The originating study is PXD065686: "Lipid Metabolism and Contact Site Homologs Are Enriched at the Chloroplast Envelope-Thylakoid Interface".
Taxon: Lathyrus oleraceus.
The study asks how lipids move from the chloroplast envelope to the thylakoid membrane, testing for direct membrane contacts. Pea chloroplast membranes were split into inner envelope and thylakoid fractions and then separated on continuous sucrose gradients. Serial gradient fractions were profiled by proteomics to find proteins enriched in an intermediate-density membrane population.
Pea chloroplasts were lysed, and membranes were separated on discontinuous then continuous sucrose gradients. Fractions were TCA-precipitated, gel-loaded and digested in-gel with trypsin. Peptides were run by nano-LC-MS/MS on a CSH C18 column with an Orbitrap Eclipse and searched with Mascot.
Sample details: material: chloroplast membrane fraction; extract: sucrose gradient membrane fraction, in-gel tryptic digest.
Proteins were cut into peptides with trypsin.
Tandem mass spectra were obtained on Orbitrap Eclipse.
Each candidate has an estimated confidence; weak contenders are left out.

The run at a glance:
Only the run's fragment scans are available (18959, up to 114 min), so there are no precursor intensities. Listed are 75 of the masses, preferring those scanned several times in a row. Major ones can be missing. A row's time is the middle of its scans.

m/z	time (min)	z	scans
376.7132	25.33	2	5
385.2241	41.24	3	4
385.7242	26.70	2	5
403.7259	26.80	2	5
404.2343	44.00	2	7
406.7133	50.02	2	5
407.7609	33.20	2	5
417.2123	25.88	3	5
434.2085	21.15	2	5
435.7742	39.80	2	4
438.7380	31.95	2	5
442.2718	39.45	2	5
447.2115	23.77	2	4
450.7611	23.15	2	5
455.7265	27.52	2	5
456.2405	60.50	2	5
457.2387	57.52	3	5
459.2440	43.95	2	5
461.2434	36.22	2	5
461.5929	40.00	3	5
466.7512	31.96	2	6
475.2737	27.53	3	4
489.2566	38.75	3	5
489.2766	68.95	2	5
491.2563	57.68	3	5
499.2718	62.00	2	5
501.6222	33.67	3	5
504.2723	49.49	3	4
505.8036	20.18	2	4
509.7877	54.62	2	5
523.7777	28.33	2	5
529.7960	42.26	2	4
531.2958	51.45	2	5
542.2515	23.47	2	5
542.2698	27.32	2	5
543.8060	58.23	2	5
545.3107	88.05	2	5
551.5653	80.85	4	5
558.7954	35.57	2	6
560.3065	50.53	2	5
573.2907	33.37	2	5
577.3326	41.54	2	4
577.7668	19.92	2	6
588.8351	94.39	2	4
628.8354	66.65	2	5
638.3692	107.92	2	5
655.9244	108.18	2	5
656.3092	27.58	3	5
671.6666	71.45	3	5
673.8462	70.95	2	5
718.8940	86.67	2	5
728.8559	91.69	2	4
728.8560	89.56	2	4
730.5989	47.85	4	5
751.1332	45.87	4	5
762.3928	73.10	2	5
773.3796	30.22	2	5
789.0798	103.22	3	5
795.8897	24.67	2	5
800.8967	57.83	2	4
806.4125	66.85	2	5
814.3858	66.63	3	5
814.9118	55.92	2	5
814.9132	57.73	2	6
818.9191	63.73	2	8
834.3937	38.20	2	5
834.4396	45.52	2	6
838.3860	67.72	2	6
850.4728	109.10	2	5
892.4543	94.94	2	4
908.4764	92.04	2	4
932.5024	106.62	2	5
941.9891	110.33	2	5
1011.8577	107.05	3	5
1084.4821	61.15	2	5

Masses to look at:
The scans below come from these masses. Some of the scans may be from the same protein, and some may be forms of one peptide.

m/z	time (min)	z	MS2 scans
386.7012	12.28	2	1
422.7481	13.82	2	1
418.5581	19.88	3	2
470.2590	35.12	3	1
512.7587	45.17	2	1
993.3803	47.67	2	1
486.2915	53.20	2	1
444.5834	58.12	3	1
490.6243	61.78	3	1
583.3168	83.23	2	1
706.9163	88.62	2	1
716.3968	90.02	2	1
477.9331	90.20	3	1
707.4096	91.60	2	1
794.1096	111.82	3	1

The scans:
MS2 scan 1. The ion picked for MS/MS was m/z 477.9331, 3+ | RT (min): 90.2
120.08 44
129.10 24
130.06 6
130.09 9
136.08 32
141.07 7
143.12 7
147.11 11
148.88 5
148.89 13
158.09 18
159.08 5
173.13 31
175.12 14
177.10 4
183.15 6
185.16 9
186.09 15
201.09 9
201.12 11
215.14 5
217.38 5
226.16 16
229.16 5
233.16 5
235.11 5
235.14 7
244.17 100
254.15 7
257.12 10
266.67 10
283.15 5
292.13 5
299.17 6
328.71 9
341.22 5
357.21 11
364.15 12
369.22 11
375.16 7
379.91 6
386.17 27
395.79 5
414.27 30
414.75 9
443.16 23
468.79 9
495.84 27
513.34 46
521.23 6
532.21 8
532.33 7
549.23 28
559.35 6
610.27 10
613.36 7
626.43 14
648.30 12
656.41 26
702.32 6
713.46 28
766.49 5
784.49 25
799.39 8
Likeliest peptide: NAAEYVASLVGIPK
Match confidence: 99%
Peak labels: y1-H2O (129.10) | y1-NH3 (130.09) | immonium Y (136.08) | internal AS-H2O (141.07) | y1 (147.11) | a2 (158.09) | internal AS (159.08) | internal SL-CO (173.13) | b2 (186.09) | internal AE (201.09) | internal SL (201.12) | y2-H2O (226.16) | y2 (244.17) | b3 (257.12) | internal SLVG (357.21) | internal AEY (364.15) | b4 (386.17) | y4 (414.27) | y5 (513.34) | b5-NH3 (532.21) | b5 (549.23) | y6 (626.43) | b6 (648.30) | y7 (713.46) | y8 (784.49)

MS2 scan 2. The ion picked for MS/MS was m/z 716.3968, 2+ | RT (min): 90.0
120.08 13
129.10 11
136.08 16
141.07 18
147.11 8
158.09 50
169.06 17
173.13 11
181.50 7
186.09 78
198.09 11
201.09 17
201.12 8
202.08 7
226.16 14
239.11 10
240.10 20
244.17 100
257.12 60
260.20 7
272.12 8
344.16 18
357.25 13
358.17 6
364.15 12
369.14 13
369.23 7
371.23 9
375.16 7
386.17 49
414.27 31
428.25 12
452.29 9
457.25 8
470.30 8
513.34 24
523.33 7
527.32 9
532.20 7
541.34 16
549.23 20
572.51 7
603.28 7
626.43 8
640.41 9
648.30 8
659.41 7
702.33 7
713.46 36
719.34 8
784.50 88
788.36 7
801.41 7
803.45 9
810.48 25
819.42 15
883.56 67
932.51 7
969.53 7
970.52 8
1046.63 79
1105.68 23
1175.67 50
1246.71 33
The same neutral mass as scan 1, at another charge and at about the same time. The peaks in common include that scan's b6, y1, y2, y4, y5, y6, y7 and y8.
Likeliest peptide: NAAEYVASLVGIPK
Match confidence: 99%
Peak labels: y1-H2O (129.10) | immonium Y (136.08) | y1 (147.11) | a2 (158.09) | b2-NH3 (169.06) | internal SL-CO (173.13) | b2 (186.09) | internal AE (201.09) | internal SL (201.12) | y2-H2O (226.16) | b3-H2O (239.11) | b3-NH3 (240.10) | y2 (244.17) | b3 (257.12) | internal AAE (272.12) | y3 (357.25) | a4 (358.17) | internal AEY (364.15) | b4-NH3 (369.14) | internal VASL (371.23) | b4 (386.17) | y4 (414.27) | y5 (513.34) | b5-NH3 (532.20) | b5 (549.23) | y6 (626.43) | b6 (648.30) | y7 (713.46) | b7 (719.34) | y8 (784.50) | b8-H2O (788.36) | y9 (883.56) | y10 (1046.63) | y11 (1175.67) | y12 (1246.71)

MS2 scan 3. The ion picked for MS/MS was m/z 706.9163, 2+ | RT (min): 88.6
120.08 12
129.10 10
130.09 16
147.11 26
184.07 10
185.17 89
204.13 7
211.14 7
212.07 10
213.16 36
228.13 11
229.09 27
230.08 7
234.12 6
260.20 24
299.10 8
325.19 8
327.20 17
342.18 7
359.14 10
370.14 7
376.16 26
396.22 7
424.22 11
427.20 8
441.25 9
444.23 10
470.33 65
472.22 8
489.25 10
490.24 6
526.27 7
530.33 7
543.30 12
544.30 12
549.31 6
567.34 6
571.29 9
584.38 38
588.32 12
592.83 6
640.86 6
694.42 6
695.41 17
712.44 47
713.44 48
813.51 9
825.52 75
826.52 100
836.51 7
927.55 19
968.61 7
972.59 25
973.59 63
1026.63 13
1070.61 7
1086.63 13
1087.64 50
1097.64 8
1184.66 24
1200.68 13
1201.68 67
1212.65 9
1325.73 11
Likeliest peptide: VLNNFLQNPLLK
Match confidence: 99%
Peak labels: immonium F (120.08) | y1-H2O (129.10) | y1-NH3 (130.09) | y1 (147.11) | a2 (185.17) | internal PL (211.14) | b2 (213.16) | internal LN (228.13) | internal NN (229.09) | y2 (260.20) | internal NPL (325.19) | b3 (327.20) | internal LNN (342.18) | internal NNF (376.16) | b4-NH3 (424.22) | b4 (441.25) | y4 (470.33) | internal LNNF (489.25) | y5-NH3 (567.34) | b5-NH3 (571.29) | y5 (584.38) | b5 (588.32) | y6-NH3 (695.41) | y6 (712.44) | y7 (825.52) | y8 (972.59) | y9 (1086.63) | y10 (1200.68)

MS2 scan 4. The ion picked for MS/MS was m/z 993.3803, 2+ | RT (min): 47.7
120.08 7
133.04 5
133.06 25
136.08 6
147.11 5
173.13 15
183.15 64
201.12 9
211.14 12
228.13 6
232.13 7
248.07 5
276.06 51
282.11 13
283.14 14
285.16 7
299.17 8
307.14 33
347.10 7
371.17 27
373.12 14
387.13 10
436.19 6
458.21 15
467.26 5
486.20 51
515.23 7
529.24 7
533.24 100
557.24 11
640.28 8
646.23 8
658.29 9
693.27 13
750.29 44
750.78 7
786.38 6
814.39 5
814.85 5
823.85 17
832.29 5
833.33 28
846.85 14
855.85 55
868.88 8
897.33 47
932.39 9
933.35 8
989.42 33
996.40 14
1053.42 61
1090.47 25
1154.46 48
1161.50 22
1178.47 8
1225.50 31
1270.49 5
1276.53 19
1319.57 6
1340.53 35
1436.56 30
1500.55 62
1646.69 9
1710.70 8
Likeliest peptide: DC(cam)PIC(cam)DATGVM(ox)GC(cam)PEC(cam)K
Match confidence: 99%
Peak labels: immonium C(cam) (133.04) | y1 (147.11) | internal PI-CO (183.15) | internal PI (211.14) | a2 (248.07) | b2 (276.06) | y2 (307.14) | internal C(cam)DA (347.10) | internal C(cam)PI (371.17) | b3 (373.12) | internal C(cam)PE (387.13) | y3 (436.19) | a4 (458.21) | b4 (486.20) | y4-H2O (515.23) | y4 (533.24) | internal PIC(cam)DA (557.24) | b5 (646.23) | internal PIC(cam)DAT (658.29) | y5 (693.27) | y6 (750.29) | y13^2 (750.78) | y15-CH4SO^2 (823.85) | b7 (832.29) | y7-CH4SO (833.33) | y15-H2O^2 (846.85) | y15^2 (855.85) | y7 (897.33) | y8-CH4SO (932.39) | b8 (933.35) | y9-CH4SO (989.42) | y8 (996.40) | y9 (1053.42) | y10-CH4SO (1090.47) | y10 (1154.46) | y11-CH4SO (1161.50) | y11 (1225.50) | y12-CH4SO (1276.53) | y12 (1340.53) | y13-CH4SO (1436.56) | y13 (1500.55) | y15 (1710.70)

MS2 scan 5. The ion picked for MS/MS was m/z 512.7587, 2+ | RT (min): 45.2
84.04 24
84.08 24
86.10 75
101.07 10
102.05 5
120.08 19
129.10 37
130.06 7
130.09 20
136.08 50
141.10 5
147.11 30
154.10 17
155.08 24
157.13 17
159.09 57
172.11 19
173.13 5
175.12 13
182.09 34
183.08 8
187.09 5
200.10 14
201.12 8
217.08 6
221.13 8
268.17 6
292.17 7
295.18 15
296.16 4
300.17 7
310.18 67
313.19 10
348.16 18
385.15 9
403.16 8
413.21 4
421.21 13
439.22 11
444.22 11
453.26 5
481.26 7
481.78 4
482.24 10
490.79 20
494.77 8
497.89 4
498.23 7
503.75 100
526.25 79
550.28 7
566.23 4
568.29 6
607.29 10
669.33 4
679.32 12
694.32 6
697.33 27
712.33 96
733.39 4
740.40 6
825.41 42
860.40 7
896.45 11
Likeliest peptide: QAIWSEYK
Match confidence: 99%
Peak labels: immonium E-H2O (84.04) | immonium K-NH3 (84.08) | immonium L/I (86.10) | a1 (101.07) | immonium E (102.05) | y1-H2O (129.10) | y1-NH3 (130.09) | immonium Y (136.08) | y1 (147.11) | immonium W (159.09) | a2 (172.11) | b2-H2O (182.09) | b2-NH3 (183.08) | b2 (200.10) | internal SE (217.08) | y2-H2O (292.17) | b3-H2O (295.18) | b3-NH3 (296.16) | internal IW (300.17) | y2 (310.18) | b3 (313.19) | y5-NH3^2 (348.16) | internal WSE-H2O (385.15) | internal WSE (403.16) | y6^2 (413.21) | y3-H2O (421.21) | y3 (439.22) | b4-H2O (481.26) | b4-NH3 (482.24) | precursor-H2O^2 (503.75) | y4 (526.25) | internal WSEY (566.23) | b5-H2O (568.29) | y5-H2O (694.32) | b6-H2O (697.33) | y5 (712.33) | y6 (825.41) | b7-H2O (860.40) | y7 (896.45)

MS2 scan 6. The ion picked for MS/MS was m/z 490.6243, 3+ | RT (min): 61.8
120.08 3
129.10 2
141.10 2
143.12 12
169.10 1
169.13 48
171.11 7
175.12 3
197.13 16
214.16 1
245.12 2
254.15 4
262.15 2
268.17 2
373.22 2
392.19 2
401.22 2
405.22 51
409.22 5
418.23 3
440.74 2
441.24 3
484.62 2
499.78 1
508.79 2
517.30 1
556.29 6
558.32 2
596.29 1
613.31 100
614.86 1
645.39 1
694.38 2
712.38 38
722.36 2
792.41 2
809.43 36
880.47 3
Likeliest peptide: QILVEELKVPSSK
Match confidence: 90%
Peak labels: y1-H2O (129.10) | a2 (214.16) | y4 (418.23) | precursor-H2O^3 (484.62) | y9-H2O^2 (499.78) | y9^2 (508.79) | y5 (517.30) | y10^2 (558.32) | y11^2 (614.86) | y6 (645.39) | b6-H2O (694.38)
Probably mixed in: VAPVGFFSR [z=2] - b2 (171.11) | y1 (175.12) | y2 (262.15) | b3 (268.17) | y3 (409.22) | y4 (556.29) | y5 (613.31) | y6 (712.38) | y7 (809.43) | y8 (880.47)

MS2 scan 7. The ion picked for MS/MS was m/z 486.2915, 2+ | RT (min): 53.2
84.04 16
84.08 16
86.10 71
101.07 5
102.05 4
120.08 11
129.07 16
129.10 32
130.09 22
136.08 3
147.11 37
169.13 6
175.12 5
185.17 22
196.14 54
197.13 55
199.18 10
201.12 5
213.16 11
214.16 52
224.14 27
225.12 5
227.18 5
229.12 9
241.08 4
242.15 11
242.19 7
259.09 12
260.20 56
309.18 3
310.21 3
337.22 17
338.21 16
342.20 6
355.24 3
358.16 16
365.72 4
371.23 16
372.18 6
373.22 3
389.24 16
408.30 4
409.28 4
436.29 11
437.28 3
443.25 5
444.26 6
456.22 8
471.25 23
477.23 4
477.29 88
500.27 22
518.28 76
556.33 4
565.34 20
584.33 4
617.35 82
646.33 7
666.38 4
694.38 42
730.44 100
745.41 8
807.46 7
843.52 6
Relative to scan 6, this peptide measures about 498.28 Da lighter. Shifted by that mass, divided by the ion's charge: that scan's y6 to 147.11 (y1 here), y10^2 to 309.18 (y5^2 here), y11^2 to 365.72 (y6^2 here).
Likeliest peptide: QILVEELK
Match confidence: 99%
Peak labels: immonium E-H2O (84.04) | immonium K-NH3 (84.08) | immonium L/I (86.10) | a1 (101.07) | immonium E (102.05) | y1-H2O (129.10) | y1-NH3 (130.09) | y1 (147.11) | internal LV-CO (185.17) | internal IL-CO (199.18) | internal VE-CO (201.12) | internal LV (213.16) | a2 (214.16) | b2-H2O (224.14) | b2-NH3 (225.12) | internal IL (227.18) | internal VE (229.12) | internal EE-H2O (241.08) | b2 (242.15) | y2-H2O (242.19) | internal EE (259.09) | y2 (260.20) | y5^2 (309.18) | b3-H2O (337.22) | b3-NH3 (338.21) | internal LVE (342.20) | b3 (355.24) | internal VEE (358.16) | y6^2 (365.72) | y3-H2O (371.23) | internal EEL (372.18) | y3 (389.24) | b4-H2O (436.29) | b4-NH3 (437.28) | internal LVEE (471.25) | precursor-H2O^2 (477.29) | y4-H2O (500.27) | y4 (518.28) | b5-H2O (565.34) | y5 (617.35) | b6-H2O (694.38) | y6 (730.44) | b7-H2O (807.46) | y7 (843.52)

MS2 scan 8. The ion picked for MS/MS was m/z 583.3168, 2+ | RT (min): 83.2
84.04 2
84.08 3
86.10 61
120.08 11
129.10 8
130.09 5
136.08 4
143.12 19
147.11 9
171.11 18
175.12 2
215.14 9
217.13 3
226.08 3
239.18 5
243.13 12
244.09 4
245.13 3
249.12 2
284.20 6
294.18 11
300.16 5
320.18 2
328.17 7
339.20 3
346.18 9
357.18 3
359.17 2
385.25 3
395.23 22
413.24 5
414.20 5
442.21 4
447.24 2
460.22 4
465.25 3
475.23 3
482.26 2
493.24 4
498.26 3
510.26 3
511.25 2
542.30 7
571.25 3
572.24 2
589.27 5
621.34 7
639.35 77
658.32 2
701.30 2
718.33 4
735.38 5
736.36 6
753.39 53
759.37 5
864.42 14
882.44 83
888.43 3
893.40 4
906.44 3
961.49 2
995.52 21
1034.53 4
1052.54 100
Likeliest peptide: IGIENPFTFK
Match confidence: 99%
Peak labels: immonium E-H2O (84.04) | immonium K-NH3 (84.08) | immonium L/I (86.10) | immonium F (120.08) | y1-H2O (129.10) | y1-NH3 (130.09) | a2 (143.12) | y1 (147.11) | b2 (171.11) | internal IE-CO (215.14) | internal PF-CO (217.13) | internal EN-H2O (226.08) | internal IE (243.13) | internal EN (244.09) | internal PF (245.13) | internal FT (249.12) | b3 (284.20) | y2 (294.18) | internal GIE (300.16) | y5^2 (320.18) | internal PFT-H2O (328.17) | internal PFT (346.18) | internal IEN (357.18) | internal NPF (359.17) | a4 (385.25) | y3 (395.23) | b4 (413.24) | internal GIEN (414.20) | internal NPFT (460.22) | internal PFTF (493.24) | y8^2 (498.26) | b5-NH3 (510.26) | y4 (542.30) | y5-H2O (621.34) | y5 (639.35) | y6-H2O (735.38) | y6-NH3 (736.36) | y6 (753.39) | y7-H2O (864.42) | y7 (882.44) | y8 (995.52) | y9-H2O (1034.53) | y9 (1052.54)

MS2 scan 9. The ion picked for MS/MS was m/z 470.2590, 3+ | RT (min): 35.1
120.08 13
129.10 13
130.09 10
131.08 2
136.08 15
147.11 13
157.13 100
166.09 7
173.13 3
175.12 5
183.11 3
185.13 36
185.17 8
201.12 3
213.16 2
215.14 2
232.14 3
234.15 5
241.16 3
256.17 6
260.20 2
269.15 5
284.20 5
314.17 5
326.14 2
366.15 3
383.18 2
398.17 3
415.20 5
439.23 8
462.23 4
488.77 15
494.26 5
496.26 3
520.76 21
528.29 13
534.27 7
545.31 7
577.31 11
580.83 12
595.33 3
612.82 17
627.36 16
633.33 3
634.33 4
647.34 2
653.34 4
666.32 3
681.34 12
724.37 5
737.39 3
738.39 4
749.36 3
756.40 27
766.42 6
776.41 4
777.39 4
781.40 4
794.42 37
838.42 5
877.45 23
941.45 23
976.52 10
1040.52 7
Likeliest peptide: ALALVM(ox)GSRPYSK
Match confidence: 99%
Peak labels: y1-H2O (129.10) | y1-NH3 (130.09) | immonium Y (136.08) | y1 (147.11) | a2 (157.13) | b2 (185.13) | internal LV-CO (185.17) | internal LV (213.16) | y2 (234.15) | b3 (256.17) | internal ALV (284.20) | y8-H2O^2 (462.23) | y9-CH4SO^2 (488.77) | y4 (494.26) | y9^2 (520.76) | y10-CH4SO^2 (545.31) | y10^2 (577.31) | y11-CH4SO^2 (580.83) | y11^2 (612.82) | y5-NH3 (633.33) | y6 (737.39) | y7-H2O (776.41) | y7-NH3 (777.39) | y7 (794.42) | y8-CH4SO (877.45) | y8 (941.45) | y9-CH4SO (976.52) | y9 (1040.52)

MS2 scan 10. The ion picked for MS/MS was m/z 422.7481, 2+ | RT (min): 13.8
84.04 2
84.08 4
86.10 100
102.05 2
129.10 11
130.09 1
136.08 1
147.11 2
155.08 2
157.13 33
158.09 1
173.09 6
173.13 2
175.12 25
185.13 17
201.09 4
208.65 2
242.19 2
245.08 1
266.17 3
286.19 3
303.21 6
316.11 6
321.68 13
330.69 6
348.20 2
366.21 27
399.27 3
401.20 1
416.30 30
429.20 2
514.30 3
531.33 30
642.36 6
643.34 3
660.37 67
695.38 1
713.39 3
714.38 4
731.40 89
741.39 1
Likeliest peptide: IAEDLKR
Match confidence: 95%
Peak labels: immonium E-H2O (84.04) | immonium K-NH3 (84.08) | immonium L/I (86.10) | immonium E (102.05) | a2 (157.13) | y1-NH3 (158.09) | internal AE-CO (173.09) | y1 (175.12) | b2 (185.13) | internal AE (201.09) | internal LK (242.19) | internal ED (245.08) | y4^2 (266.17) | y2-NH3 (286.19) | y2 (303.21) | internal AED (316.11) | y5-H2O^2 (321.68) | y5^2 (330.69) | y6^2 (366.21) | y3-NH3 (399.27) | a4 (401.20) | y3 (416.30) | b4 (429.20) | y4-NH3 (514.30) | y4 (531.33) | y5-H2O (642.36) | y5-NH3 (643.34) | y5 (660.37) | y6-H2O (713.39) | y6-NH3 (714.38) | y6 (731.40)

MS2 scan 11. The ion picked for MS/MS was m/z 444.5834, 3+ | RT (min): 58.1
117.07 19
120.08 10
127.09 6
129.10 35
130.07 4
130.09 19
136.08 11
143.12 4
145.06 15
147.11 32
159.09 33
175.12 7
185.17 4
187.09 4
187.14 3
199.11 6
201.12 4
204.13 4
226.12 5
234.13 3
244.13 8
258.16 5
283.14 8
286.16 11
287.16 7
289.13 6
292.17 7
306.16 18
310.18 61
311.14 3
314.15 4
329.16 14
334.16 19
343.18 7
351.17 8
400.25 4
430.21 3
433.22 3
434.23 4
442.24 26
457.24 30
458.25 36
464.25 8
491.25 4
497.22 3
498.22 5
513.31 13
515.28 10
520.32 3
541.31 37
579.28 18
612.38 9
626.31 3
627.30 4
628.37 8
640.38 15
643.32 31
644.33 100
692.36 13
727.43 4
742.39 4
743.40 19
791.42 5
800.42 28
Likeliest peptide: RGDLVVIDIM(ox)GK
Match confidence: 99%
Peak labels: y1-H2O (129.10) | y1-NH3 (130.09) | y1 (147.11) | y2 (204.13) | b3 (329.16) | y3 (351.17) | y4-CH4SO (400.25) | b4 (442.24) | y4 (464.25) | a5 (513.31) | y5-CH4SO (515.28) | b5 (541.31) | y5 (579.28) | a6 (612.38) | y6-CH4SO (628.37) | b6 (640.38) | y6 (692.36) | y7-CH4SO (727.43)
Probably mixed in: SGVWFYK [z=2] - b2 (145.06) | b3 (244.13) | y2 (310.18) | b4 (430.21) | y3 (457.24) | y4 (643.32) | y5 (742.39)

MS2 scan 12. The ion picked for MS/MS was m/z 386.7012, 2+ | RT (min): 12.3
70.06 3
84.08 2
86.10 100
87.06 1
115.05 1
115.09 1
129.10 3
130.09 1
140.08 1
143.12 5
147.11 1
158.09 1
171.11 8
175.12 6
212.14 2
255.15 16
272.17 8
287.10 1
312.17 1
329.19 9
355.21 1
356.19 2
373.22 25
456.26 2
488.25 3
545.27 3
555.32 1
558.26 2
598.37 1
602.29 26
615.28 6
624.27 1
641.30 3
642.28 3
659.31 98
Likeliest peptide: IGGGDTPR
Match confidence: 99%
Peak labels: immonium P (70.06) | immonium L/I (86.10) | internal GG-CO (87.06) | internal GG (115.05) | a2 (143.12) | y1-NH3 (158.09) | b2 (171.11) | y1 (175.12) | y2-NH3 (255.15) | y2 (272.17) | internal GGGD (287.10) | y3-H2O (355.21) | y3-NH3 (356.19) | y3 (373.22) | y4 (488.25) | y5 (545.27) | y6 (602.29) | y7-H2O (641.30) | y7-NH3 (642.28) | y7 (659.31)

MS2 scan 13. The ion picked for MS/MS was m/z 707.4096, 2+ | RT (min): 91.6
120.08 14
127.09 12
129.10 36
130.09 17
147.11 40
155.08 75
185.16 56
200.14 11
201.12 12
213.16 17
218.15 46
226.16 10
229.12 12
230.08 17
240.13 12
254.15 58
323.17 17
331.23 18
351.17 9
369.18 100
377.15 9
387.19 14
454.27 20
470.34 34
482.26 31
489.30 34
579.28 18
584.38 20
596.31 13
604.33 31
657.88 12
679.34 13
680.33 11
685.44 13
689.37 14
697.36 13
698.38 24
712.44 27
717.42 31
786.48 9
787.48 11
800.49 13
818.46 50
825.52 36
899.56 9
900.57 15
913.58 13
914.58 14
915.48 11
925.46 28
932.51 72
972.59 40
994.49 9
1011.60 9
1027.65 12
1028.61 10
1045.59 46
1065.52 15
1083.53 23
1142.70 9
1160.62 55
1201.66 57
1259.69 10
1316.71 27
Against scan 3, the neutral mass is about 0.99 Da heavier. The peaks in common include scan 3's b2, y1, y4, y5, y6, y7 and y8. Moved by the same mass: that scan's y10 to 1201.66.
Likeliest peptide: VLN(deam)NFLQNPLLK
Match confidence: 65%
Other candidates: VLNN(deam)FLQNPLLK (prob. 35%)
These differ only in where the modification sits.
Peak labels (first sequence): immonium F (120.08) | y1-H2O (129.10) | y1-NH3 (130.09) | y1 (147.11) | a2 (185.16) | b2 (213.16) | internal N(deam)NF (377.15) | y4 (470.34) | y5 (584.38) | y11^2 (657.88) | y6 (712.44) | y7 (825.52) | y8 (972.59) | y10 (1201.66)

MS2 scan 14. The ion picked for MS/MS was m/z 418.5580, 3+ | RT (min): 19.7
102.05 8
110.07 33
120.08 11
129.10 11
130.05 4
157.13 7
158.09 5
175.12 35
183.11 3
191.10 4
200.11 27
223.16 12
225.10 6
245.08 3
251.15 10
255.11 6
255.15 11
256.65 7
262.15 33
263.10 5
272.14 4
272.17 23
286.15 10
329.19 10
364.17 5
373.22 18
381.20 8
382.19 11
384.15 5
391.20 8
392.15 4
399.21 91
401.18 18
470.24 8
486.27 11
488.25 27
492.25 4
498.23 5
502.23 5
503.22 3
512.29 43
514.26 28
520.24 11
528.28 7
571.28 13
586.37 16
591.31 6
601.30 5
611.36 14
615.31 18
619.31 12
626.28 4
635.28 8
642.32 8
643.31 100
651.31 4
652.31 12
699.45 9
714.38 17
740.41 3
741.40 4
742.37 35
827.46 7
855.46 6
Likeliest peptide: none found
Several fragments fit a peptide of similar m/z: KFDEVM(ox)DTPR [z=3] - y1 (175.12) | y2 (272.17) | y3 (373.22) | b3 (391.20) | y4 (488.25) | b4 (520.24) | b5 (619.31) | y5 (635.28)

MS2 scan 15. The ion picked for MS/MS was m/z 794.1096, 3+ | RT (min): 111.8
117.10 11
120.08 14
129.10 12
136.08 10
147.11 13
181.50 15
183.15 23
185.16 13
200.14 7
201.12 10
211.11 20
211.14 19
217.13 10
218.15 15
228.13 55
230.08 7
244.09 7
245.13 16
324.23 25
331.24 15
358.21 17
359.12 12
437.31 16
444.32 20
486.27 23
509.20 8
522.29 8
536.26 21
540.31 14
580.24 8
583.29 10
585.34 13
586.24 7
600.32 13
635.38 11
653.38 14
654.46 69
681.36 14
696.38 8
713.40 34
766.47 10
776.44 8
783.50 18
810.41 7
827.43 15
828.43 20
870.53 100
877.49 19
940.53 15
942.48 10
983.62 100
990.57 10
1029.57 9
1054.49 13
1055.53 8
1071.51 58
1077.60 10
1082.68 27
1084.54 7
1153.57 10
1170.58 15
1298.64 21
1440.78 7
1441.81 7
Likeliest peptide: VQPFLQNIDNEVLSEPILLAK
Match confidence: 99%
Peak labels: immonium F (120.08) | y1-H2O (129.10) | y1 (147.11) | internal PI-CO (183.15) | a2 (200.14) | y2-NH3 (201.12) | b2-NH3 (211.11) | internal PI (211.14) | internal PF-CO (217.13) | y2 (218.15) | b2 (228.13) | internal DN (230.08) | internal NE (244.09) | internal PF (245.13) | internal PIL (324.23) | y3 (331.24) | internal PFL (358.21) | internal DNE (359.12) | internal PILL (437.31) | y4 (444.32) | internal QPFL (486.27) | b5 (585.34) | internal PFLQN (600.32) | y6 (654.46) | b6 (713.40) | y7-NH3 (766.47) | y7 (783.50) | b7-NH3 (810.41) | y8 (870.53) | b8 (940.53) | y9 (983.62) | y10 (1082.68) | b11 (1298.64)

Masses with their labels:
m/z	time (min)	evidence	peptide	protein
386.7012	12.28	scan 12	IGGGDTPR	peptidylprolyl isomerase (A0A9D4ZTX9)
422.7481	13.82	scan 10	IAEDLKR	ATP-dependent Clp protease proteolytic subunit (A0A9D4XC21)
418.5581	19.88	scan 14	no label	-
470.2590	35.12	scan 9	ALALVM(ox)GSRPYSK	peptidylprolyl isomerase (A0A9D4ZTX9)
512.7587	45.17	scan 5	QAIWSEYK	AtTam37 zinc finger domain-containing protein (A0A9D4WZA6)
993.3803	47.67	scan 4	DC(cam)PIC(cam)DATGVM(ox)GC(cam)PEC(cam)K	AtTam37 zinc finger domain-containing protein (A0A9D4WZA6)
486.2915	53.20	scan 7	QILVEELK	Uncharacterized protein (A0A9D4YID1)
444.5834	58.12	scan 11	RGDLVVIDIM(ox)GK	peptidylprolyl isomerase (A0A9D4ZTX9)
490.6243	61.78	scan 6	QILVEELKVPSSK	Uncharacterized protein (A0A9D4YID1)
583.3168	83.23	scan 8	IGIENPFTFK	Uncharacterized protein (A0A9D4YID1)
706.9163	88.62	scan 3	VLNNFLQNPLLK	Uncharacterized protein (A0A9D4YID1)
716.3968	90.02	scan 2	NAAEYVASLVGIPK	Polyamine N-acetyltransferase 1 (A0A9D4VMG0)
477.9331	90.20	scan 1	NAAEYVASLVGIPK	Polyamine N-acetyltransferase 1 (A0A9D4VMG0)
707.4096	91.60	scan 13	VLN(deam)NFLQNPLLK (site uncertain)	Uncharacterized protein (A0A9D4YID1)
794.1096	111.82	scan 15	VQPFLQNIDNEVLSEPILLAK	AtTam37 zinc finger domain-containing protein (A0A9D4WZA6)

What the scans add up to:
- Scans 3, 6, 7, 8 and 13: 4 peptides of Uncharacterized protein (KIW84_025146, A0A9D4YID1). These scans cover residues 12-21, 204-215 and 257-269 of its 297 residues.
- Scans 4, 5 and 15: 3 peptides of AtTam37 zinc finger domain-containing protein (KIW84_056790, A0A9D4WZA6). These scans cover residues 167-183, 248-255 and 386-406 of its 472 residues.
- Scans 9, 11 and 12: 3 peptides of peptidylprolyl isomerase (KIW84_070097, A0A9D4ZTX9). These scans cover residues 145-164 and 182-194 of its 256 residues.